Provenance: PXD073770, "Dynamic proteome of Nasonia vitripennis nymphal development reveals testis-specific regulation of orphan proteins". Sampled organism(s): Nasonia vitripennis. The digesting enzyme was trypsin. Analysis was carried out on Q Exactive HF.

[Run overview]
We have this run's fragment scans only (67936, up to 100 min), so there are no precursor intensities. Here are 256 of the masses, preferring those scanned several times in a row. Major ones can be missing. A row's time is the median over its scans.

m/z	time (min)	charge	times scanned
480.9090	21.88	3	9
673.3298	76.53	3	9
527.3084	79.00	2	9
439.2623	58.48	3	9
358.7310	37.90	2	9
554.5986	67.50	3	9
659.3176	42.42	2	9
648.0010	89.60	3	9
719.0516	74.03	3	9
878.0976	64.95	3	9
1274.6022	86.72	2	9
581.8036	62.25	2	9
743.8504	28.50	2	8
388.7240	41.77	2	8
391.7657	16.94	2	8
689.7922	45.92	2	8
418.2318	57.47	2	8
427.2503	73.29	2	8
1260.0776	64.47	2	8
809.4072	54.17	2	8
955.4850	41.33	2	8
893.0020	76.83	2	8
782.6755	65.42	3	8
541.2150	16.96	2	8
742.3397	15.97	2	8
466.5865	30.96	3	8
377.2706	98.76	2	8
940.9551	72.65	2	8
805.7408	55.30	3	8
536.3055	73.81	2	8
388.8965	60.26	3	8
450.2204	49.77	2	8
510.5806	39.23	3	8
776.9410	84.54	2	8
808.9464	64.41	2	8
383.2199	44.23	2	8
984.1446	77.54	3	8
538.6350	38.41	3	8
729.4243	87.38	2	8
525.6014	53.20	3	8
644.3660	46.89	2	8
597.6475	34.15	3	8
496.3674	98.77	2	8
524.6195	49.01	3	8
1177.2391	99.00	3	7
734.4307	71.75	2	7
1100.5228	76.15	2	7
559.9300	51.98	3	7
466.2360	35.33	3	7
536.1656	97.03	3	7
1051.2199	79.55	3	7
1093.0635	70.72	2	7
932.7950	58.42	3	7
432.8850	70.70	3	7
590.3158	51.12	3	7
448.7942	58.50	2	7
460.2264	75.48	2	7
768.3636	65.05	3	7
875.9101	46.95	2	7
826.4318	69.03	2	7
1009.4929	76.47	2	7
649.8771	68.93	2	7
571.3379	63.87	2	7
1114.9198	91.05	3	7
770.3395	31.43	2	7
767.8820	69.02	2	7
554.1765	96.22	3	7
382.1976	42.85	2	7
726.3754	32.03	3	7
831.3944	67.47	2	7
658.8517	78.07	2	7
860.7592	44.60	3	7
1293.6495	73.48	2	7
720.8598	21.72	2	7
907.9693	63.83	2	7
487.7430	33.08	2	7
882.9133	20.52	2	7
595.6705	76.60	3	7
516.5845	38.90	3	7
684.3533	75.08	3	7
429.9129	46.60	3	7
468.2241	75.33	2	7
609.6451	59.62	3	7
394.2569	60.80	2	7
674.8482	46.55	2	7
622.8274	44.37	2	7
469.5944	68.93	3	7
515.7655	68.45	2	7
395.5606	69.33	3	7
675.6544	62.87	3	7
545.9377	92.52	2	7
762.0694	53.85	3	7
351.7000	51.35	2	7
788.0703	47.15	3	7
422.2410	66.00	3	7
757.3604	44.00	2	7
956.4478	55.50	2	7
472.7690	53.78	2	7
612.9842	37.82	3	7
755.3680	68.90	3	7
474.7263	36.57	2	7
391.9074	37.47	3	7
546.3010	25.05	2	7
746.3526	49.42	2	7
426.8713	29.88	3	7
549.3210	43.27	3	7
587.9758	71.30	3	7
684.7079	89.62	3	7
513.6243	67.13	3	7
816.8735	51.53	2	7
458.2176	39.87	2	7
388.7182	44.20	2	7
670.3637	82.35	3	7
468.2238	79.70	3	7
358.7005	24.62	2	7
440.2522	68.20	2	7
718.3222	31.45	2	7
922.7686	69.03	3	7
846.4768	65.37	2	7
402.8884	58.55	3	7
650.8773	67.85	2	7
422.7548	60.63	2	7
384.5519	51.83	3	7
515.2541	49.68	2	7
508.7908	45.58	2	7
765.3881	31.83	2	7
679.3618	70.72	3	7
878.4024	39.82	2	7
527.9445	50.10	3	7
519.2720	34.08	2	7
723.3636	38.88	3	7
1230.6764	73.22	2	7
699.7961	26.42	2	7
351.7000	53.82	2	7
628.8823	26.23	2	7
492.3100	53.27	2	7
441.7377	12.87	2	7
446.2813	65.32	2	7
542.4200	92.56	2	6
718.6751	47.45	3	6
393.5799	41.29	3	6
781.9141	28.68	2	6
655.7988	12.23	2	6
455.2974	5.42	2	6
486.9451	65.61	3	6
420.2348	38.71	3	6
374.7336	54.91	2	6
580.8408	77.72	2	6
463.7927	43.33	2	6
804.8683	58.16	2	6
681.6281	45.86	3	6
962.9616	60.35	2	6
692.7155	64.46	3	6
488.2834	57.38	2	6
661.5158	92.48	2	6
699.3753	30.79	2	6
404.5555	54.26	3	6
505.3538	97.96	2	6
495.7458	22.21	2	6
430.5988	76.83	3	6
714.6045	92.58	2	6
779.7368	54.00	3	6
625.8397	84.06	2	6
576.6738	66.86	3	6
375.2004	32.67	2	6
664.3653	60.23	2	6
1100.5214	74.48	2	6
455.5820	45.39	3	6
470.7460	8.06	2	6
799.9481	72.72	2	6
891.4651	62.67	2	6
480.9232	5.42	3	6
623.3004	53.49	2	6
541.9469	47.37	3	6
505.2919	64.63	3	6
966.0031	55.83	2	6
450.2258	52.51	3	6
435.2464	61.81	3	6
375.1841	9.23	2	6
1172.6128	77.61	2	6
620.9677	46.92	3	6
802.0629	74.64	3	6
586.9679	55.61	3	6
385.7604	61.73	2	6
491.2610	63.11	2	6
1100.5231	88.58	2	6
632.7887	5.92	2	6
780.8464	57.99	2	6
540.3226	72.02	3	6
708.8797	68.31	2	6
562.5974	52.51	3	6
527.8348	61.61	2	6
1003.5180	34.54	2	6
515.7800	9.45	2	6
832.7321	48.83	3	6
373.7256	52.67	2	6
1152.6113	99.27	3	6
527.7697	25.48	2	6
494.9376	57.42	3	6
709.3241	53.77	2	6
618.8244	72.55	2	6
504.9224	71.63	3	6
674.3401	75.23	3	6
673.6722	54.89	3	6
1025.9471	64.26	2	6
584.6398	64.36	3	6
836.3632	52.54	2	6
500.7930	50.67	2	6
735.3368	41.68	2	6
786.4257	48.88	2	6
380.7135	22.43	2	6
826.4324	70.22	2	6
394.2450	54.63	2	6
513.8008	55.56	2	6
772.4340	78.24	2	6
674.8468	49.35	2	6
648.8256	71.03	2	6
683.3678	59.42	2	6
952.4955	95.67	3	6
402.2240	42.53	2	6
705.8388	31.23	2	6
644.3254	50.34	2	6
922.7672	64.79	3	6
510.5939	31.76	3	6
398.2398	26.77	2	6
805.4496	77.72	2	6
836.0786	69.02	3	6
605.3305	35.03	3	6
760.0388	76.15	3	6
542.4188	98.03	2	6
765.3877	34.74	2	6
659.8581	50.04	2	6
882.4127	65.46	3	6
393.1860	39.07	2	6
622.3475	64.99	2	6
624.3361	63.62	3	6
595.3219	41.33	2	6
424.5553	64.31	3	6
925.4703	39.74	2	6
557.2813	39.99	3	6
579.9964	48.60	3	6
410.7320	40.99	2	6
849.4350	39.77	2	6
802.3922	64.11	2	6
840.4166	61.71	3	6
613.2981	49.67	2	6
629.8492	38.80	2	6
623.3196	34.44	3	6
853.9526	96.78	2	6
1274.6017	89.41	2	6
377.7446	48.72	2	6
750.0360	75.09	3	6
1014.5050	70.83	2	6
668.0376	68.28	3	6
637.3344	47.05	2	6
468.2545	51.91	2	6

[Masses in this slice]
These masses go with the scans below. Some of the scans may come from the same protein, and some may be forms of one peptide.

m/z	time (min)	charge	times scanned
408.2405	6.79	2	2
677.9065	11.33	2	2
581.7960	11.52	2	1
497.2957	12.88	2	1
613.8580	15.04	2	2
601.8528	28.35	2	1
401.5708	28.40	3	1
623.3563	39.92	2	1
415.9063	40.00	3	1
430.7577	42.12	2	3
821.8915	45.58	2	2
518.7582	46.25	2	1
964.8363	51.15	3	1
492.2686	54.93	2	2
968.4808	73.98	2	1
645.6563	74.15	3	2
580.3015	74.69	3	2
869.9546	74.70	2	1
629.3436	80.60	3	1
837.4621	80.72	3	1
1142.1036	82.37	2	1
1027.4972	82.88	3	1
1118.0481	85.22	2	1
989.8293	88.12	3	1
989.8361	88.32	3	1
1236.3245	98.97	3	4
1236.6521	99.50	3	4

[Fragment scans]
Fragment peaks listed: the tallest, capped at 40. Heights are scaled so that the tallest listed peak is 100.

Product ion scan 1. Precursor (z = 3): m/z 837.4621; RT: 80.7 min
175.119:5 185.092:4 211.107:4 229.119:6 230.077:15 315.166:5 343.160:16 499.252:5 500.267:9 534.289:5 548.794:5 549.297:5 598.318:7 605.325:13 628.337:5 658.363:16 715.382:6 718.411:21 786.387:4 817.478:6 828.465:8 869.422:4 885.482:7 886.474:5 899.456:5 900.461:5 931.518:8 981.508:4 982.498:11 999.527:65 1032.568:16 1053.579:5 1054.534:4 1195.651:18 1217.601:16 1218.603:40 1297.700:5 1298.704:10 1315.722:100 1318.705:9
Matched peaks: 534.289 (y5); 605.325 (y6 +A); 718.411 (y7 +I); 817.478 (y8 +V); 931.518 (y9 +N); 1032.568 (y10 +T); 1315.722 (y13 +PSV); 658.363 (y13++); 715.382 (b6); 828.465 (b7 +L); 885.482 (b8 +G); 999.527 (b9 +N); 500.267 (b9++); 548.794 (b10++ +P); 1195.651 (b11 +V); 1297.700 (y13-H2O); 1298.704 (y13-NH3); 982.498 (b9-NH3); 185.092 (internal PS); 229.119 (internal DL); 315.166 (internal VTN); 499.252 (internal PSVTN); 598.318 (internal PSVTNV); 549.297 (b10++ M+1)
Potential peptides:
1) VKVC[Carbamidomethyl]DLLGNPVPSVTNVIANTATK (99%)

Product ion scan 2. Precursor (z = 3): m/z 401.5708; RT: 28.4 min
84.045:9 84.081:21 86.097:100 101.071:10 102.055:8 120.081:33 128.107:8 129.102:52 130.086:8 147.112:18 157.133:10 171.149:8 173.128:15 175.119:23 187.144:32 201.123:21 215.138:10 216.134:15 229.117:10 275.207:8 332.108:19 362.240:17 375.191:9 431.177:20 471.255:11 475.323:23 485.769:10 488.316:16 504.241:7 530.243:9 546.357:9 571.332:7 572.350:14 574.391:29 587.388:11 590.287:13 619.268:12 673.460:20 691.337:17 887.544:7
Matched peaks: 147.112 (y1 +K); 275.207 (y2 +K); 362.240 (y3 +S); 475.323 (y4 +I); 574.391 (y5 +V); 673.460 (y6 +V); 201.123 (b2 +VT); 431.177 (b4 +DD); 530.243 (b5 +V); 129.102 (y1-H2O); 130.086 (y1-NH3); 173.128 (a2); 216.134 (internal SK); 332.108 (internal TDD); 84.081 (Imm-K-NH3); 86.097 (Imm-L/I)
Potential peptides:
1) VTDDVVVISKK (99%)

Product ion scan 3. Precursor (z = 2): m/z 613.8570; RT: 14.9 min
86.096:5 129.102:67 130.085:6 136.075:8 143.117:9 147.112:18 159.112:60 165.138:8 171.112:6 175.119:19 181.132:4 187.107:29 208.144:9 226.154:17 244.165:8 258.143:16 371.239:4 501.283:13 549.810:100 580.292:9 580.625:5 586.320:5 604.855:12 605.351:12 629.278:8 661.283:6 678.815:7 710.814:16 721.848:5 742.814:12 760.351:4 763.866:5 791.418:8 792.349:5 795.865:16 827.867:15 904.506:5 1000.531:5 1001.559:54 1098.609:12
Matched peaks: 147.112 (y1 +K); 791.418 (y7); 904.506 (y8 +L); 1001.559 (y9 +P); 501.283 (y9++); 1098.609 (y10 +P); 549.810 (y10++); 226.154 (b2 +KP); 129.102 (y1-H2O); 130.085 (y1-NH3); 586.320 (y5-NH3); 208.144 (b2-H2O); 604.855 (parent-H2O++); 86.096 (Imm-L/I)
Potential peptides:
1) KPPLTSQQTVK (99%)

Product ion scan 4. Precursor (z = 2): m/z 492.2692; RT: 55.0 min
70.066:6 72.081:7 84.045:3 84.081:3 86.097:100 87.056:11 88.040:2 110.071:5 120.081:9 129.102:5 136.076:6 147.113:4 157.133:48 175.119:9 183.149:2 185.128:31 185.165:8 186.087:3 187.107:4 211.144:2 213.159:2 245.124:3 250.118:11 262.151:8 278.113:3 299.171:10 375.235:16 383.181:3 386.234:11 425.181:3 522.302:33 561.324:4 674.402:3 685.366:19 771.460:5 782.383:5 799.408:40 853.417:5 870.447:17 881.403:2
Matched peaks: 175.119 (y1 +R); 262.151 (y2 +S); 375.235 (y3 +L); 522.302 (y4 +F); 685.366 (y5 +Y); 799.408 (y6 +N); 870.447 (y7 +A); 185.128 (b2 +LA); 299.171 (b3 +N); 245.124 (y2-NH3); 782.383 (y6-NH3); 853.417 (y7-NH3); 157.133 (a2); 186.087 (internal AN); 250.118 (internal NY-CO); 278.113 (internal NY); 425.181 (internal NYF); 86.097 (Imm-L/I); 87.056 (Imm-N); 120.081 (Imm-F); 136.076 (Imm-Y)
Potential peptides:
1) LANYFLSR (99%)

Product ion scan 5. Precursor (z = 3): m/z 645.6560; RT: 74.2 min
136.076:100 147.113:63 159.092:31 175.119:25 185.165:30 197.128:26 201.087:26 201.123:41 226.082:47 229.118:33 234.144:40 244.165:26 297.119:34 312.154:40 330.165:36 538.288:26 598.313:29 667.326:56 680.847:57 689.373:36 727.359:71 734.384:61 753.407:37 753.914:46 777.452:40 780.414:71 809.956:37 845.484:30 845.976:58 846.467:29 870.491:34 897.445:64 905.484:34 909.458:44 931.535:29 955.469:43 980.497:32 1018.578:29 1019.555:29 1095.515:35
Matched peaks: 147.113 (y1 +K); 538.288 (y4 +EYV); 667.326 (y5 +E); 780.414 (y6 +L); 909.458 (y7 +E); 980.497 (y8 +A); 1095.515 (y9 +D); 598.313 (b6); 727.359 (b7 +E); 955.469 (b9 +LD); 136.076 (Imm-Y)
Potential peptides:
1) KAPTAEELDAELEEYVK (99%)

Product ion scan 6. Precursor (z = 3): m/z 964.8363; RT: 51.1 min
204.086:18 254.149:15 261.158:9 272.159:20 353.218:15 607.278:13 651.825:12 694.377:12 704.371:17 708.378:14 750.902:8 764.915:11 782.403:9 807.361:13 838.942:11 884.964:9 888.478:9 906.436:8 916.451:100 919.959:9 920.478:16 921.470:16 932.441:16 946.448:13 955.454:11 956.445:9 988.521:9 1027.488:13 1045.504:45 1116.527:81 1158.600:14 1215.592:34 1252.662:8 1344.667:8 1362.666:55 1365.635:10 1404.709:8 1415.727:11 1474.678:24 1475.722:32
Matched peaks: 704.371 (y6); 916.451 (y8 +PD); 1045.504 (y9 +E); 1116.527 (y10 +A); 1215.592 (y11 +V); 1362.666 (y12 +F); 272.159 (b3 +LAS); 651.825 (b12++); 1415.727 (b13 +I); 708.378 (b13++); 764.915 (b14++ +I); 1027.488 (y9-H2O); 1344.667 (y12-H2O); 254.149 (b3-H2O); 353.218 (b4-H2O); 261.158 (internal IF); 607.278 (internal PDASHV)
Potential peptides:
1) LASVSSEKDKQEIIFVAEPDASHVYK at M+2 (90%)

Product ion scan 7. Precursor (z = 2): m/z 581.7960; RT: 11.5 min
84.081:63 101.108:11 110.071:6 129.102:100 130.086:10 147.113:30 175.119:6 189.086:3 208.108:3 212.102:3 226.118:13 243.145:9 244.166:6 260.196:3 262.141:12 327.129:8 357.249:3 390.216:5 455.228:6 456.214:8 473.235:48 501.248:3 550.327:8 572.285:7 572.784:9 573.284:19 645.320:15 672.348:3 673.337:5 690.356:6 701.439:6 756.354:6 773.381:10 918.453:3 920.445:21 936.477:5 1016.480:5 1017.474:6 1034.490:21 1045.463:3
Matched peaks: 147.113 (y1 +K); 262.141 (y2 +D); 473.235 (y4 +PN); 645.320 (y6 +AT); 773.381 (y7 +Q); 920.445 (y8 +F); 1034.490 (y9 +N); 243.145 (b2 +KN); 390.216 (b3 +F); 690.356 (b6 +QAT); 1016.480 (b9 +PND); 129.102 (y1-H2O); 130.086 (y1-NH3); 455.228 (y4-H2O); 456.214 (y4-NH3); 756.354 (y7-NH3); 1017.474 (y9-NH3); 226.118 (b2-NH3); 501.248 (b4-NH3); 572.285 (b5-NH3); 672.348 (b6-H2O); 673.337 (b6-NH3); 101.108 (a1); 573.284 (parent-NH3++); 212.102 (internal PN); 327.129 (internal PND); 84.081 (Imm-K-NH3)
Potential peptides:
1) KNFQATPNDK (99%)

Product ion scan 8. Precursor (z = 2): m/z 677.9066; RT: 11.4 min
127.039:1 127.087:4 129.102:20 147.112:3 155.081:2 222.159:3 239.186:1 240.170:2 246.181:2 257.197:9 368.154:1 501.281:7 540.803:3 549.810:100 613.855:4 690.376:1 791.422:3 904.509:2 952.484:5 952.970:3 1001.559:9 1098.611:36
Relative to scan 3, the neutral mass is about 128.10 Da heavier. The peaks in common include scan 3's y1, y7, y8, y9, y9++, y10 and y10++.
Matched peaks: 147.112 (y1 +K); 246.181 (y2 +V); 690.376 (y6); 791.422 (y7 +T); 904.509 (y8 +L); 1001.559 (y9 +P); 501.281 (y9++); 1098.611 (y10 +P); 549.810 (y10++); 613.855 (y11++ +K); 257.197 (b2 +KK); 129.102 (y1-H2O); 540.803 (y10-H2O++); 239.186 (b2-H2O); 240.170 (b2-NH3)
Potential peptides:
1) KKPPLTSQQTVK (99%)

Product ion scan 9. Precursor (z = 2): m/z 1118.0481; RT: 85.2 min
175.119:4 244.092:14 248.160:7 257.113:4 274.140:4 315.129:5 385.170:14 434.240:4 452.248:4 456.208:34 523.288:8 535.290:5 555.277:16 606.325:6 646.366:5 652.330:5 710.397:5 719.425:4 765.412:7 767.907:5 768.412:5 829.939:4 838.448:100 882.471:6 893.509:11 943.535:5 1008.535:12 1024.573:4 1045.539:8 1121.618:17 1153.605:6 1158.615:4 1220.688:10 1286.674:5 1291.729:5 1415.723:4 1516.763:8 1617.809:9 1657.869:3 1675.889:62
Matched peaks: 434.240 (y3 +TWK); 535.290 (y4 +T); 606.325 (y5 +A); 882.471 (y7 +YL); 1045.539 (y8 +Y); 1158.615 (y9 +L); 1286.674 (y10 +Q); 1415.723 (y11 +E); 1516.763 (y12 +T); 1617.809 (y13 +T)
Potential peptides:
1) SAGDSSLTTEQLYYLATTWK (90%)

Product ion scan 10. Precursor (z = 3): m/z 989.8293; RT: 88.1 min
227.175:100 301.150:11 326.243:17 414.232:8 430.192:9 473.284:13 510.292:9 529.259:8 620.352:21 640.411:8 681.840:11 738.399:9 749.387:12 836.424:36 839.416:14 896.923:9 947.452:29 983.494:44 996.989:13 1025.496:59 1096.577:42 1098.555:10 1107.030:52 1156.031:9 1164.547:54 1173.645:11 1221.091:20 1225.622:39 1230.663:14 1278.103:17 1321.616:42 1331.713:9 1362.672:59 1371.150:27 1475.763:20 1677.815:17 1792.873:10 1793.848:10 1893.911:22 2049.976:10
Matched peaks: 473.284 (y4); 620.352 (y5 +F); 749.387 (y6 +E); 836.424 (y7 +S); 983.494 (y8 +F); 1096.577 (y9 +L); 1225.622 (y10 +E); 1362.672 (y11 +H); 681.840 (y11++); 1475.763 (y12 +I); 738.399 (y12++); 1677.815 (y14 +SD); 839.416 (y14++); 1792.873 (y15 +D); 896.923 (y15++); 1893.911 (y16 +T); 947.452 (y16++); 996.989 (y17++ +V); 2049.976 (y18 +G); 1025.496 (y18++); 1107.030 (y19++ +Y); 1164.547 (y20++ +D); 1221.091 (y21++ +L); 1278.103 (y22++ +N); 1321.616 (y23++ +S); 1371.150 (y24++ +V); 227.175 (b2 +LI); 326.243 (b3 +V); 640.411 (b6 +SNL); 1156.031 (y20-NH3++); 510.292 (b5-NH3); 301.150 (internal VSN); 414.232 (internal IVSN); 430.192 (internal SNLD)
Potential peptides:
1) LIVSNLDYGVTDSDIHELFSEFGQLR (99%)

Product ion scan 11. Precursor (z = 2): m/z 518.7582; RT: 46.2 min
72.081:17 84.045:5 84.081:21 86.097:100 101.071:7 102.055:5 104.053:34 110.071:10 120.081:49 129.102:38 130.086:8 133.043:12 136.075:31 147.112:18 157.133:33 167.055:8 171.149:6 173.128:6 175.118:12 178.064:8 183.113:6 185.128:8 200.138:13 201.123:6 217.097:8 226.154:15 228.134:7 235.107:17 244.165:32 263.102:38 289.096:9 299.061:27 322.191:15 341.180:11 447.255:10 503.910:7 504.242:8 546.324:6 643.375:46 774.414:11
Matched peaks: 147.112 (y1 +K); 447.255 (y5); 546.324 (y6 +V); 643.375 (y7 +P); 322.191 (y7++); 774.414 (y8 +M); 263.102 (b2 +FD); 129.102 (y1-H2O); 130.086 (y1-NH3); 200.138 (y2-H2O); 201.123 (y2-NH3); 235.107 (a2); 72.081 (Imm-V); 84.081 (Imm-K-NH3); 104.053 (Imm-M); 120.081 (Imm-F)
Potential peptides:
1) FDMPVGTAAK (99%)

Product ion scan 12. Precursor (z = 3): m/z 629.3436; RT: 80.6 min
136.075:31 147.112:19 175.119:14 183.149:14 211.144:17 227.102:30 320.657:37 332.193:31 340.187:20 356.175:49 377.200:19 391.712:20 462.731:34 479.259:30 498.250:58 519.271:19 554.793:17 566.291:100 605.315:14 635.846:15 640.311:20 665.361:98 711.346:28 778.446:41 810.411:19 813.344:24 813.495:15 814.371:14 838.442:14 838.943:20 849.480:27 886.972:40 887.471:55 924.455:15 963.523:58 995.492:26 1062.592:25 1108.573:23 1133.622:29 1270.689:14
Matched peaks: 147.112 (y1 +K); 332.193 (y3 +GQ); 479.259 (y4 +F); 566.291 (y5 +S); 665.361 (y6 +V); 778.446 (y7 +L); 849.480 (y8 +A); 963.523 (y9 +N); 1062.592 (y10 +V); 1133.622 (y11 +A); 1270.689 (y12 +H); 635.846 (y12++); 838.442 (y15++ +ELY); 886.972 (y16++ +P); 211.144 (b2 +IP); 340.187 (b3 +E); 377.200 (b6++ +LYH); 519.271 (b9++ +AVN); 1108.573 (b10 +A); 554.793 (b10++); 183.149 (a2); 227.102 (internal PE); 640.311 (internal PELYH); 711.346 (internal PELYHA); 136.075 (Imm-Y); 838.943 (y15++ M+1); 887.471 (y16++ M+1)
Potential peptides:
1) IPELYHAVNALVSFGQK (99%)

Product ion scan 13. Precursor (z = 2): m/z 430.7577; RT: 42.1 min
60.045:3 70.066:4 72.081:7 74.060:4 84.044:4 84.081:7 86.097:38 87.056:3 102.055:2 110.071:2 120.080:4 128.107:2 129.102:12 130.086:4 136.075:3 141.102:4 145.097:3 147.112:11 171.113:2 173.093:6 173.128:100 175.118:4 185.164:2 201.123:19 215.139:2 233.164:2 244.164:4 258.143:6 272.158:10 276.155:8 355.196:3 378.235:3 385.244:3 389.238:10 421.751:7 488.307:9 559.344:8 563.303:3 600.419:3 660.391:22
Matched peaks: 147.112 (y1 +K); 276.155 (y2 +E); 389.238 (y3 +L); 488.307 (y4 +V); 559.344 (y5 +A); 660.391 (y6 +T); 201.123 (b2 +SL); 129.102 (y1-H2O); 130.086 (y1-NH3); 258.143 (y2-H2O); 378.235 (y7-H2O++); 355.196 (b4-H2O); 60.045 (a1); 173.128 (a2); 421.751 (parent-H2O++); 145.097 (internal TA-CO); 171.113 (internal AV); 173.093 (internal TA); 215.139 (internal LT); 272.158 (internal TAV); 385.244 (internal LTAV); 72.081 (Imm-V); 74.060 (Imm-T); 84.044 (Imm-E-H2O); 84.081 (Imm-K-NH3); 86.097 (Imm-L/I); 102.055 (Imm-E)
Potential peptides:
1) SLTAVLEK (99%)

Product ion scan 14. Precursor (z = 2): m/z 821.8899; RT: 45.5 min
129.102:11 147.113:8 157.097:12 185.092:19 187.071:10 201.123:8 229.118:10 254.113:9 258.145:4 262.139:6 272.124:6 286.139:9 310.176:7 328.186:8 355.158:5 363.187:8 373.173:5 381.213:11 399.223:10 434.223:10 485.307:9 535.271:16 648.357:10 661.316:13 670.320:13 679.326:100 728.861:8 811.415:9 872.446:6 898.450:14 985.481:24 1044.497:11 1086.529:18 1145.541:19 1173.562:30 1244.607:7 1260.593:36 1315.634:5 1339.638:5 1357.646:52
Matched peaks: 147.113 (y1 +K); 262.139 (y2 +D); 363.187 (y3 +T); 434.223 (y4 +A); 535.271 (y5 +T); 648.357 (y6 +L); 811.415 (y7 +Y); 898.450 (y8 +S); 985.481 (y9 +S); 1086.529 (y10 +T); 1173.562 (y11 +S); 1260.593 (y12 +S); 1357.646 (y13 +P); 679.326 (y13++); 728.861 (y14++ +V); 187.071 (b2 +AD); 286.139 (b3 +V); 129.102 (y1-H2O); 1339.638 (y13-H2O); 670.320 (y13-H2O++); 258.145 (a3); 157.097 (internal PS-CO); 185.092 (internal PS); 254.113 (internal PSS-H2O); 272.124 (internal PSS); 373.173 (internal PSST)
Potential peptides:
1) ADVPSSTSSYLTATDK (99%)

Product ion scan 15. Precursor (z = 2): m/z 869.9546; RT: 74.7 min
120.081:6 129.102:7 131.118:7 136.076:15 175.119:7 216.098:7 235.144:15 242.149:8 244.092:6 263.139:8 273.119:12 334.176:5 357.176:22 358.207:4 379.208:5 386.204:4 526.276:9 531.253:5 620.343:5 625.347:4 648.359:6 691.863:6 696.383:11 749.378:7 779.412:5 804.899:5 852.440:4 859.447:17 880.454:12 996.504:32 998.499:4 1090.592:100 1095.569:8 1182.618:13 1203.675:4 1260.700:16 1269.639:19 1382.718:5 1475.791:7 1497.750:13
Matched peaks: 175.119 (y1 +R); 379.208 (y3 +GF); 526.276 (y4 +F); 625.347 (y5 +V); 696.383 (y6 +A); 859.447 (y7 +Y); 996.504 (y8 +H); 1095.569 (y9 +V); 1182.618 (y10 +S); 1269.639 (y11 +S); 1382.718 (y12 +L); 691.863 (y12++); 1497.750 (y13 +D); 749.378 (y13++); 242.149 (b2 +LQ); 357.176 (b3 +D); 880.454 (b8); 804.899 (y14-NH3++); 216.098 (internal QD-CO); 244.092 (internal QD); 334.176 (internal YAV); 120.081 (Imm-F); 136.076 (Imm-Y)
Potential peptides:
1) LQDLSSVHYAVFGFR (90%)

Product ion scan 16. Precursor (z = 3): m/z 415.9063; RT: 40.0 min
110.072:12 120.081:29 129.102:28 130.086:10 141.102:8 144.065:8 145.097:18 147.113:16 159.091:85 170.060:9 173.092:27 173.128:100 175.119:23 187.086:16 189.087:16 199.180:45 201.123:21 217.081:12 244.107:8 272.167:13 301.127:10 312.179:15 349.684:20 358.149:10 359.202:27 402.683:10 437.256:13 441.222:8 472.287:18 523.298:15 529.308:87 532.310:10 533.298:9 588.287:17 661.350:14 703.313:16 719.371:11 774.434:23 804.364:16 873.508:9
Compared with scan 13, this peptide measures about 385.20 Da heavier. Shared peaks include that scan's b2 and y1. Shifted by that mass: that scan's y2 to 661.350 (y6 here), y3 to 774.434 (y7 here), y4 to 873.508 (y8 here).
Matched peaks: 147.113 (y1 +K); 145.097 (y3++ +AA); 532.310 (y5 +KD); 661.350 (y6 +E); 774.434 (y7 +L); 873.508 (y8 +V); 437.256 (y8++); 523.298 (y10++ +TA); 201.123 (b2 +SL); 129.102 (y1-H2O); 130.086 (y1-NH3); 173.128 (a2)
Potential peptides:
1) SLTAVLEKDAAK (99%)
Likely co-fragmented peptide: GGWGISPR [z=2] - 175.119 (y1); 301.127 (b3); 358.149 (b4); 359.202 (y3); 472.287 (y4); 529.308 (y5)

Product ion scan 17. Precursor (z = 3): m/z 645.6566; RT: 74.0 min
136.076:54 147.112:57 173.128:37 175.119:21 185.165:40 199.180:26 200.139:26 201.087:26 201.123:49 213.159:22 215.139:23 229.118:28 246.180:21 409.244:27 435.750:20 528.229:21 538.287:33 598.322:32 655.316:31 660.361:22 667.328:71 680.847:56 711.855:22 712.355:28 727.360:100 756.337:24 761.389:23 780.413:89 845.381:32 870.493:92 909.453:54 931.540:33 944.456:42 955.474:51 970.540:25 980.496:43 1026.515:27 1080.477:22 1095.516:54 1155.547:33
The same precursor as scan 5 and at about the same time. Recurring here: scan 5's b9, y1, y4, y5, y6, y7, y8 and y9.
Matched peaks: 147.112 (y1 +K); 246.180 (y2 +V); 409.244 (y3 +Y); 538.287 (y4 +E); 667.328 (y5 +E); 780.413 (y6 +L); 909.453 (y7 +E); 980.496 (y8 +A); 1095.516 (y9 +D); 200.139 (b2 +KA); 598.322 (b6); 727.360 (b7 +E); 955.474 (b9 +LD); 1026.515 (b10 +A); 1155.547 (b11 +E); 201.087 (internal AE); 201.123 (internal LD-CO); 229.118 (internal LD); 528.229 (internal PTAEE); 136.076 (Imm-Y)
Potential peptides:
1) KAPTAEELDAELEEYVK (99%)

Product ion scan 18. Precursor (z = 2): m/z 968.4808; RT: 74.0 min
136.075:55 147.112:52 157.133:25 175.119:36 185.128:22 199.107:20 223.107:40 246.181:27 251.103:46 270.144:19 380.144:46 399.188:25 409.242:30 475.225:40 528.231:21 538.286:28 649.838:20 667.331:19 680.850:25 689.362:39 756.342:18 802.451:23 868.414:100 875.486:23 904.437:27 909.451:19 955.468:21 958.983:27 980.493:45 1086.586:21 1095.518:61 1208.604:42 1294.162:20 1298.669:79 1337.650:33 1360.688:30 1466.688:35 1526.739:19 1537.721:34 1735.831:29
Matched peaks: 147.112 (y1 +K); 246.181 (y2 +V); 409.242 (y3 +Y); 538.286 (y4 +E); 667.331 (y5 +E); 909.451 (y7 +EL); 980.493 (y8 +A); 1095.518 (y9 +D); 1208.604 (y10 +L); 1337.650 (y11 +E); 1466.688 (y12 +E); 1537.721 (y13 +A); 1735.831 (y15 +PT); 868.414 (y15++); 955.468 (b9); 1526.739 (b14); 958.983 (parent-H2O++); 199.107 (internal PT); 270.144 (internal APT); 399.188 (internal PTAE); 528.231 (internal PTAEE); 136.075 (Imm-Y)
Potential peptides:
1) KAPTAEELDAELEEYVK at M+1 (99%)

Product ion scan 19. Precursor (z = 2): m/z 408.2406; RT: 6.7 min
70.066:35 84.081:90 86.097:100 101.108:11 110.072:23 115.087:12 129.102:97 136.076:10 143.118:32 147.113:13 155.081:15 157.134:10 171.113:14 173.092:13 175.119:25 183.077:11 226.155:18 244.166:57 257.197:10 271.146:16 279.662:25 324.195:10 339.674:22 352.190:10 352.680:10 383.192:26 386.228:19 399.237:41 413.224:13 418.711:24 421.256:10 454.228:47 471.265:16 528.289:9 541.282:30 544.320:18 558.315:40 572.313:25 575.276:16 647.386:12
Matched peaks: 147.113 (y1 +K); 244.166 (y2 +P); 471.265 (b4); 572.313 (b5 +T); 129.102 (y1-H2O); 226.155 (y2-H2O); 544.320 (a5); 399.237 (parent-H2O++); 70.066 (Imm-P); 84.081 (Imm-K-NH3); 101.108 (Imm-K)
Potential peptides:
1) RSVQTPK (40%)

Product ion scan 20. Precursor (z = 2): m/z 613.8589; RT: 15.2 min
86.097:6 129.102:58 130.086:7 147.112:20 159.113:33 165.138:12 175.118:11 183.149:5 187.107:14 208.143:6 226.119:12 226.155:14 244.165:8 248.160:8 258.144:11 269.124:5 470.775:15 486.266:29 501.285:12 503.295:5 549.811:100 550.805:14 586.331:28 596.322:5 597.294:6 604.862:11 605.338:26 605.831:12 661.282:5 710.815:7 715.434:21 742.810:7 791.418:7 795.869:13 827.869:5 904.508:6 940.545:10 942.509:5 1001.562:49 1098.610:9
The same precursor as scan 3 and at about the same time. Recurring here: that scan's b2, y1, y7, y8, y9, y9++, y10 and y10++.
Matched peaks: 147.112 (y1 +K); 791.418 (y7); 904.508 (y8 +L); 1001.562 (y9 +P); 501.285 (y9++); 1098.610 (y10 +P); 549.811 (y10++); 226.155 (b2 +KP); 129.102 (y1-H2O); 130.086 (y1-NH3); 208.143 (b2-H2O); 86.097 (Imm-L/I)
Potential peptides:
1) KPPLTSQQTVK (99%)

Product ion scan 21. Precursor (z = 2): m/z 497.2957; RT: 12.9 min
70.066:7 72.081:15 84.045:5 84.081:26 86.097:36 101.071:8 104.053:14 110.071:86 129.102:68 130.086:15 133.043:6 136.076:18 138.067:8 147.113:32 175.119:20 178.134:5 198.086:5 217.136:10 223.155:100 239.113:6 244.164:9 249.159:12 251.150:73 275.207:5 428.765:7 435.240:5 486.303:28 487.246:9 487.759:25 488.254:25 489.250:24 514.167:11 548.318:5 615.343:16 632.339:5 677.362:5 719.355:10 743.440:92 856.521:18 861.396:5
Matched peaks: 175.119 (y1 +R); 486.303 (y4 +PIT); 615.343 (y5 +E); 743.440 (y6 +K); 856.521 (y7 +I); 428.765 (y7++); 251.150 (b2 +HI); 223.155 (a2); 70.066 (Imm-P); 84.045 (Imm-E-H2O); 84.081 (Imm-K-NH3); 86.097 (Imm-L/I); 110.071 (Imm-H)
Potential peptides:
1) HIKEPITR (99%)

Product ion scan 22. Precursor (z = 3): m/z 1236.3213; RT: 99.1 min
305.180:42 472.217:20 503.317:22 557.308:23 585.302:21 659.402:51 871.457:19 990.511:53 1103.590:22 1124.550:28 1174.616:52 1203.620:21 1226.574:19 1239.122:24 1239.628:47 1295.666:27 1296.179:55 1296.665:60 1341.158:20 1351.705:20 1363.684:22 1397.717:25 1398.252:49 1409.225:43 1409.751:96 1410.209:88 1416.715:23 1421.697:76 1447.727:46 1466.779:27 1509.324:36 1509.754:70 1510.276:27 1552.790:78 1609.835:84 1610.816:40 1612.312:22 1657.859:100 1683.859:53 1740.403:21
Matched peaks: 305.180 (y3 +SAK); 503.317 (y5 +VV); 659.402 (y7 +GV); 990.511 (y10 +SED); 1103.590 (y11 +L); 1174.616 (y12 +A); 1447.727 (y14 +C[Carbamidomethyl]I); 1657.859 (y16 +PI); 1203.620 (y22++); 1239.122 (y23++ +A); 1295.666 (y24++ +L); 1409.225 (y26++ +NI); 1509.324 (y28++ +SI); 1466.779 (b27++); 1552.790 (b29++ +DG); 472.217 (b5-NH3); 585.302 (b6-NH3); 871.457 (b9-H2O); 1239.628 (y23++ M+1)
Potential peptides:
1) GAVNFLSSINILATNEFEKPIC[Carbamidomethyl]IALSEDGVVVSAK at M+1 (85%)

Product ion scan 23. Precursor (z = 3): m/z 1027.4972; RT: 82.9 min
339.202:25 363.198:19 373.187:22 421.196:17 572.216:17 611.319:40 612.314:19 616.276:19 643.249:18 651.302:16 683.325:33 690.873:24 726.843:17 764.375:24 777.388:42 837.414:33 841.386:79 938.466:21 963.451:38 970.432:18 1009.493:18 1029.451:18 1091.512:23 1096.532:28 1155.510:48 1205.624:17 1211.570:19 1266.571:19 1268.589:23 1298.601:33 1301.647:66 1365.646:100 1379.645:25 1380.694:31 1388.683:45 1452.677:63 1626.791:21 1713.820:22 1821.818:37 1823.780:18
Matched peaks: 611.319 (y5); 837.414 (y7 +PE); 938.466 (y8 +T); 1009.493 (y9 +A); 1096.532 (y10 +S); 1211.570 (y21++); 1301.647 (y23-H2O++)
Potential peptides:
1) NFQATPNDKTLFTLN[Deamidated]FMSATPEPGFYK (25%)
2) N[Deamidated]FQATPNDKTLFTLNFMSATPEPGFYK (15%)
3) NFQATPN[Deamidated]DKTLFTLNFMSATPEPGFYK (10%)
4) NFQATPNDKTLFTLNFMSATPEPGFYK at M+1 (5%)
A deamidated peptide is hard to tell from a heavier isotope of the unmodified one.

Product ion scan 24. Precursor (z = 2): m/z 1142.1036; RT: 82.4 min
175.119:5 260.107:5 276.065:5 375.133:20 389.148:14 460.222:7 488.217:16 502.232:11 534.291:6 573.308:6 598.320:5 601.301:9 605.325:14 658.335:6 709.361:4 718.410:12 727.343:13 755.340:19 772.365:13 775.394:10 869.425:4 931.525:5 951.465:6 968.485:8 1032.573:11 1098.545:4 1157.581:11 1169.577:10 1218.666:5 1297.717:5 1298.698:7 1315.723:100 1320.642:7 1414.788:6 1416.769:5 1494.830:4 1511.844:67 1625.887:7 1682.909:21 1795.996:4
Against scan 1, the neutral mass is about 227.17 Da lighter. The peaks in common include that scan's y5, y6, y7, y9, y10 and y13. Moved by the same mass: that scan's b6 to 488.217 (b4 here), b7 to 601.301 (b5 here), b9 to 772.365 (b7 here), b11 to 968.485 (b9 here).
Matched peaks: 534.291 (y5); 605.325 (y6 +A); 718.410 (y7 +I); 931.525 (y9 +NV); 1032.573 (y10 +T); 1218.666 (y12 +SV); 1315.723 (y13 +P); 1414.788 (y14 +V); 1511.844 (y15 +P); 1625.887 (y16 +N); 1682.909 (y17 +G); 1795.996 (y18 +L); 260.107 (b2 +VC[Carbamidomethyl]); 375.133 (b3 +D); 488.217 (b4 +L); 601.301 (b5 +L); 772.365 (b7 +GN); 869.425 (b8 +P); 968.485 (b9 +V); 1297.717 (y13-H2O); 1298.698 (y13-NH3); 1494.830 (y15-NH3); 755.340 (b7-NH3); 951.465 (b9-NH3); 460.222 (a4); 573.308 (a5); 276.065 (internal C[Carbamidomethyl]D); 389.148 (internal C[Carbamidomethyl]DL); 502.232 (internal C[Carbamidomethyl]DLL); 598.320 (internal PSVTNV)
Potential peptides:
1) VC[Carbamidomethyl]DLLGNPVPSVTNVIANTATK (99%)

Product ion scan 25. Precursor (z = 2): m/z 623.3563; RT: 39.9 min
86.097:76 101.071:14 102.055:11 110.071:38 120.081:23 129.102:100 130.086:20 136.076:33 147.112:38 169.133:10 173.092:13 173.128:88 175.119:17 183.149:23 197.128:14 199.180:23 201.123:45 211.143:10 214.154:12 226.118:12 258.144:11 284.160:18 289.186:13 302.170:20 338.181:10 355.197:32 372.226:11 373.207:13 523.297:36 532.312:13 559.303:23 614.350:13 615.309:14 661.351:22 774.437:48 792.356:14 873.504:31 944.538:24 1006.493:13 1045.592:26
Same neutral mass as scan 16, in a different charge state and at about the same time. Shared peaks include that scan's b2, y1, y5, y6, y7, y8 and y10++.
Matched peaks: 147.112 (y1 +K); 289.186 (y3 +AA); 532.312 (y5 +KD); 661.351 (y6 +E); 774.437 (y7 +L); 873.504 (y8 +V); 944.538 (y9 +A); 1045.592 (y10 +T); 523.297 (y10++); 201.123 (b2 +SL); 302.170 (b3 +T); 373.207 (b4 +A); 129.102 (y1-H2O); 130.086 (y1-NH3); 284.160 (b3-H2O); 355.197 (b4-H2O); 173.128 (a2); 614.350 (parent-H2O++); 173.092 (internal TA); 258.144 (internal EK); 86.097 (Imm-L/I); 102.055 (Imm-E)
Potential peptides:
1) SLTAVLEKDAAK (99%)

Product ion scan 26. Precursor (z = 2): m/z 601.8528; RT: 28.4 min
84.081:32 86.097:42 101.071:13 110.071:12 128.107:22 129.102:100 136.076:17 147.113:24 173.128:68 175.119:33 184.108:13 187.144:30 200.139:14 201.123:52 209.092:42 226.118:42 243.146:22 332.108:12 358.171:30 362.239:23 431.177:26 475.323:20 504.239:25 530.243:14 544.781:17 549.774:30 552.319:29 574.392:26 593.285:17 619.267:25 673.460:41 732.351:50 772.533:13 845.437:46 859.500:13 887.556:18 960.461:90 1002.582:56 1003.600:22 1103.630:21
Same neutral mass as scan 2, in a different charge state and at about the same time. Recurring here: that scan's b2, b4, b5, y1, y3, y4, y5 and y6.
Matched peaks: 147.113 (y1 +K); 362.239 (y3 +SK); 475.323 (y4 +I); 574.392 (y5 +V); 673.460 (y6 +V); 772.533 (y7 +V); 887.556 (y8 +D); 1002.582 (y9 +D); 1103.630 (y10 +T); 552.319 (y10++); 201.123 (b2 +VT); 431.177 (b4 +DD); 530.243 (b5 +V); 129.102 (y1-H2O); 173.128 (a2); 332.108 (internal TDD); 84.081 (Imm-K-NH3); 86.097 (Imm-L/I)
Potential peptides:
1) VTDDVVVISKK (99%)
Likely co-fragmented peptide: NKDILDEAER [z=2] - 175.119 (y1); 243.146 (b2); 358.171 (b3); 504.239 (y4); 619.267 (y5); 732.351 (y6); 845.437 (y7); 960.461 (y8)

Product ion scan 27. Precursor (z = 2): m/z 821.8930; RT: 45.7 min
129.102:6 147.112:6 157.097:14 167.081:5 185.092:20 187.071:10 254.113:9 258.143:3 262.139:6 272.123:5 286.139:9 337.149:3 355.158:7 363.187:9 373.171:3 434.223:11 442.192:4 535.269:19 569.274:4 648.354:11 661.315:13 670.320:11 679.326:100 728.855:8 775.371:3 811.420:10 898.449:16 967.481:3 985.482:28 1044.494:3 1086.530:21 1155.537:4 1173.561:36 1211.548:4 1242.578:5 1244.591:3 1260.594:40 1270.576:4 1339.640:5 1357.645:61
Same precursor as scan 14 and at about the same time. Recurring here: that scan's y8, y9, y10, y11, y12, y13, y13++ and y14++.
Matched peaks: 147.112 (y1 +K); 262.139 (y2 +D); 363.187 (y3 +T); 434.223 (y4 +A); 535.269 (y5 +T); 648.354 (y6 +L); 811.420 (y7 +Y); 898.449 (y8 +S); 985.482 (y9 +S); 1086.530 (y10 +T); 1173.561 (y11 +S); 1260.594 (y12 +S); 1357.645 (y13 +P); 679.326 (y13++); 728.855 (y14++ +V); 187.071 (b2 +AD); 286.139 (b3 +V); 129.102 (y1-H2O); 1242.578 (y12-H2O); 1339.640 (y13-H2O); 670.320 (y13-H2O++); 258.143 (a3); 157.097 (internal PS-CO); 167.081 (internal PS-H2O); 185.092 (internal PS); 254.113 (internal PSS-H2O); 272.123 (internal PSS); 373.171 (internal PSST)
Potential peptides:
1) ADVPSSTSSYLTATDK (99%)

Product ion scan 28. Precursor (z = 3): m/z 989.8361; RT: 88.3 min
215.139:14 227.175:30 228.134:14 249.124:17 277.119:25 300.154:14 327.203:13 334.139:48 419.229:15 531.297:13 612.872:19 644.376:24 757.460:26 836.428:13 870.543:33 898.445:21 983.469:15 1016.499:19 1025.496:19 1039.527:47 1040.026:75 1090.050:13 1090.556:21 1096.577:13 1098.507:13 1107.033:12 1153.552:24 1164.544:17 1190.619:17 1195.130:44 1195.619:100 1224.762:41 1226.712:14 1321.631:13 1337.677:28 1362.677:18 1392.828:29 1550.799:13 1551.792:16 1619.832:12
The same precursor as scan 10 and at about the same time. Shared peaks include scan 10's b2, y7, y9, y11, y18++, y19++, y20++ and y23++.
Matched peaks: 836.428 (y7); 1096.577 (y9 +LF); 1362.677 (y11 +HE); 1025.496 (y18++); 1107.033 (y19++ +Y); 1164.544 (y20++ +D); 1321.631 (y23++ +SNL); 227.175 (b2 +LI); 1016.499 (y18-H2O++); 1098.507 (y19-NH3++)
Potential peptides:
1) LIVSNLDYGVTDSDIHELFSEFGQLR (90%)

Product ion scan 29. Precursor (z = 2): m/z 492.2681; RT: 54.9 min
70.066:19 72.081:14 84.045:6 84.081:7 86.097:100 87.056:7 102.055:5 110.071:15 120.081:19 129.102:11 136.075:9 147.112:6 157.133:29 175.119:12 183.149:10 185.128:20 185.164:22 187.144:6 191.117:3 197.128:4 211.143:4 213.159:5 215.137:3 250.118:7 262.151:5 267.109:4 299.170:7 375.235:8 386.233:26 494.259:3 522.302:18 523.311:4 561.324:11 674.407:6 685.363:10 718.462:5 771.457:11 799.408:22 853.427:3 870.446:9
Same precursor as scan 4 and at about the same time. Shared peaks include scan 4's b3, y1, y2, y3, y4, y5, y6 and y7.
Matched peaks: 175.119 (y1 +R); 262.151 (y2 +S); 375.235 (y3 +L); 522.302 (y4 +F); 685.363 (y5 +Y); 799.408 (y6 +N); 870.446 (y7 +A); 185.128 (b2 +LA); 299.170 (b3 +N); 157.133 (a2); 86.097 (Imm-L/I); 87.056 (Imm-N); 120.081 (Imm-F); 136.075 (Imm-Y)
Potential peptides:
1) LANYFLSR (99%)

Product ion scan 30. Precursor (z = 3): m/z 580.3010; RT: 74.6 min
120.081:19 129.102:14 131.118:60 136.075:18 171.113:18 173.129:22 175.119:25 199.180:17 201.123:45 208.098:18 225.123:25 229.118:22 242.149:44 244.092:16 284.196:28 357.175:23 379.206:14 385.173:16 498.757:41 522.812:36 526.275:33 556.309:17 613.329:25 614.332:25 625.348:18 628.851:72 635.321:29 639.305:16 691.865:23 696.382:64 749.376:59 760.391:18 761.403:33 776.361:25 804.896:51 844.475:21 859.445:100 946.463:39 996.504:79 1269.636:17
Same neutral mass as scan 15, in a different charge state and at about the same time. Recurring here: scan 15's y4, y5, y6, y7, y8, y11, y12++ and y13++.
Matched peaks: 175.119 (y1 +R); 379.206 (y3 +GF); 526.275 (y4 +F); 625.348 (y5 +V); 696.382 (y6 +A); 859.445 (y7 +Y); 996.504 (y8 +H); 498.757 (y8++); 1269.636 (y11 +SSV); 635.321 (y11++); 691.865 (y12++ +L); 749.376 (y13++ +D); 242.149 (b2 +LQ); 357.175 (b3 +D); 804.896 (y14-NH3++); 225.123 (b2-NH3); 171.113 (internal AV); 173.129 (internal LS-CO); 201.123 (internal LS); 229.118 (internal DL); 244.092 (internal QD); 120.081 (Imm-F); 136.075 (Imm-Y)
Potential peptides:
1) LQDLSSVHYAVFGFR (99%)

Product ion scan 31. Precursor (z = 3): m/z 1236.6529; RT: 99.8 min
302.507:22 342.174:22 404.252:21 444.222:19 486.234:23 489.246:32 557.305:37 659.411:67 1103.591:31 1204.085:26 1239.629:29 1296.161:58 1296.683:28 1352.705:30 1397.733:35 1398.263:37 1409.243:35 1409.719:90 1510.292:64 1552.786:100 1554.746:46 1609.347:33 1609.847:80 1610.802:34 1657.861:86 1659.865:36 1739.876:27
Matched peaks: 404.252 (y4); 659.411 (y7 +GVV); 1103.591 (y11); 1657.861 (y16); 1204.085 (y22++); 1239.629 (y23++ +A); 1296.161 (y24++ +L); 1352.705 (y25++ +I); 1409.719 (y26++ +N); 1609.847 (y30++); 342.174 (b4); 489.246 (b5 +F)
Potential peptides:
1) GAVNFLSSINILATN[Deamidated]EFEKPIC[Carbamidomethyl]IALSEDGVVVSAK at M+1 (90%)

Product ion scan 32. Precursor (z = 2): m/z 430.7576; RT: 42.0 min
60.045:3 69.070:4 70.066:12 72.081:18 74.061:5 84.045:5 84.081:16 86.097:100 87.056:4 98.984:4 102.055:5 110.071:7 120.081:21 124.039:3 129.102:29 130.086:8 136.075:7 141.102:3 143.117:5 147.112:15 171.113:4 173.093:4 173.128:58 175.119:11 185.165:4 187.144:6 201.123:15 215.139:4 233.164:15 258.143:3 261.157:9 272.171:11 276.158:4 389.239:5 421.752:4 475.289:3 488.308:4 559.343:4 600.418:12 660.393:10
Same precursor as scan 13 and at about the same time. The peaks in common include that scan's b2, y1, y2, y3, y4, y5 and y6.
Matched peaks: 147.112 (y1 +K); 276.158 (y2 +E); 389.239 (y3 +L); 488.308 (y4 +V); 559.343 (y5 +A); 660.393 (y6 +T); 201.123 (b2 +SL); 129.102 (y1-H2O); 130.086 (y1-NH3); 258.143 (y2-H2O); 60.045 (a1); 173.128 (a2); 421.752 (parent-H2O++); 143.117 (internal AV-CO); 171.113 (internal AV); 173.093 (internal TA); 187.144 (internal LT-CO); 215.139 (internal LT); 72.081 (Imm-V); 74.061 (Imm-T); 84.045 (Imm-E-H2O); 84.081 (Imm-K-NH3); 86.097 (Imm-L/I); 102.055 (Imm-E)
Potential peptides:
1) SLTAVLEK (99%)

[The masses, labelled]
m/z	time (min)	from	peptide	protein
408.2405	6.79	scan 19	RSVQTPK (only a guess)	Dolichyl-diphosphooligosaccharide--protein glycosyltransferase subunit 2 (A0A7M7G6W1), if the peptide is right
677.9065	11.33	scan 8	KKPPLTSQQTVK	Dolichyl-diphosphooligosaccharide--protein glycosyltransferase subunit 2 (A0A7M7G6W1)
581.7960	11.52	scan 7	KNFQATPNDK	Dolichyl-diphosphooligosaccharide--protein glycosyltransferase subunit 2 (A0A7M7G6W1)
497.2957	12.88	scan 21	HIKEPITR	Dolichyl-diphosphooligosaccharide--protein glycosyltransferase subunit 2 (A0A7M7G6W1)
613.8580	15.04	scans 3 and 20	KPPLTSQQTVK	Dolichyl-diphosphooligosaccharide--protein glycosyltransferase subunit 2 (A0A7M7G6W1)
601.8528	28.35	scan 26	VTDDVVVISKK	Dolichyl-diphosphooligosaccharide--protein glycosyltransferase subunit 2 (A0A7M7G6W1)
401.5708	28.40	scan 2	VTDDVVVISKK	Dolichyl-diphosphooligosaccharide--protein glycosyltransferase subunit 2 (A0A7M7G6W1)
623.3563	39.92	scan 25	SLTAVLEKDAAK	Dolichyl-diphosphooligosaccharide--protein glycosyltransferase subunit 2 (A0A7M7G6W1)
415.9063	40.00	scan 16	SLTAVLEKDAAK	Dolichyl-diphosphooligosaccharide--protein glycosyltransferase subunit 2 (A0A7M7G6W1)
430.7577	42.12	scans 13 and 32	SLTAVLEK	Dolichyl-diphosphooligosaccharide--protein glycosyltransferase subunit 2 (A0A7M7G6W1)
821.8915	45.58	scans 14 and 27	ADVPSSTSSYLTATDK	Dolichyl-diphosphooligosaccharide--protein glycosyltransferase subunit 2 (A0A7M7G6W1)
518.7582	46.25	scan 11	FDMPVGTAAK	Dolichyl-diphosphooligosaccharide--protein glycosyltransferase subunit 2 (A0A7M7G6W1)
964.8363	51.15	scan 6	LASVSSEKDKQEIIFVAEPDASHVYK at M+2	Dolichyl-diphosphooligosaccharide--protein glycosyltransferase subunit 2 (A0A7M7G6W1)
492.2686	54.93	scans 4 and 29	LANYFLSR	Dolichyl-diphosphooligosaccharide--protein glycosyltransferase subunit 2 (A0A7M7G6W1)
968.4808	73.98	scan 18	KAPTAEELDAELEEYVK at M+1	RRM domain-containing protein (A0A7M7QMZ4)
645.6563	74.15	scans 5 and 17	KAPTAEELDAELEEYVK	RRM domain-containing protein (A0A7M7QMZ4)
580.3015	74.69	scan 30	LQDLSSVHYAVFGFR	Dolichyl-diphosphooligosaccharide--protein glycosyltransferase subunit 2 (A0A7M7G6W1)
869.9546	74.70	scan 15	LQDLSSVHYAVFGFR	Dolichyl-diphosphooligosaccharide--protein glycosyltransferase subunit 2 (A0A7M7G6W1)
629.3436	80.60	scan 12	IPELYHAVNALVSFGQK	Dolichyl-diphosphooligosaccharide--protein glycosyltransferase subunit 2 (A0A7M7G6W1)
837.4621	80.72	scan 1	VKVC[Carbamidomethyl]DLLGNPVPSVTNVIANTATK	Dolichyl-diphosphooligosaccharide--protein glycosyltransferase subunit 2 (A0A7M7G6W1)
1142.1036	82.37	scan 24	VC[Carbamidomethyl]DLLGNPVPSVTNVIANTATK	Dolichyl-diphosphooligosaccharide--protein glycosyltransferase subunit 2 (A0A7M7G6W1)
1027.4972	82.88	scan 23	NFQATPNDKTLFTLN[Deamidated]FMSATPEPGFYK (only a guess)	Dolichyl-diphosphooligosaccharide--protein glycosyltransferase subunit 2 (A0A7M7G6W1), if the peptide is right
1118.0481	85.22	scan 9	SAGDSSLTTEQLYYLATTWK	Dolichyl-diphosphooligosaccharide--protein glycosyltransferase subunit 2 (A0A7M7G6W1)
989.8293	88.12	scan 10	LIVSNLDYGVTDSDIHELFSEFGQLR	RRM domain-containing protein (A0A7M7QMZ4)
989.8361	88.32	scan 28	LIVSNLDYGVTDSDIHELFSEFGQLR	RRM domain-containing protein (A0A7M7QMZ4)
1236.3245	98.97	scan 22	GAVNFLSSINILATNEFEKPIC[Carbamidomethyl]IALSEDGVVVSAK at M+1	Dolichyl-diphosphooligosaccharide--protein glycosyltransferase subunit 2 (A0A7M7G6W1)
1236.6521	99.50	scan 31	GAVNFLSSINILATN[Deamidated]EFEKPIC[Carbamidomethyl]IALSEDGVVVSAK at M+1	Dolichyl-diphosphooligosaccharide--protein glycosyltransferase subunit 2 (A0A7M7G6W1)

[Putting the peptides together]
- Scans 1, 2, 3, 4, 6, 7, 8, 9, 11, 12, 13, 14, 15, 16, 20, 21, 22, 24, 25, 26, 27, 29, 30, 31 and 32: 17 peptides of Dolichyl-diphosphooligosaccharide--protein glycosyltransferase subunit 2 (A0A7M7G6W1). These scans cover residues 21-36, 49-71, 82-101, 119-147, 234-253, 261-295, 301-344 and 447-482 of its 650 residues. Scans 19 and 23 may belong here too.
- Scans 5, 10, 17, 18 and 28: 2 peptides of RRM domain-containing protein (A0A7M7QMZ4). These scans cover residues 90-115 and 223-239 of its 246 residues.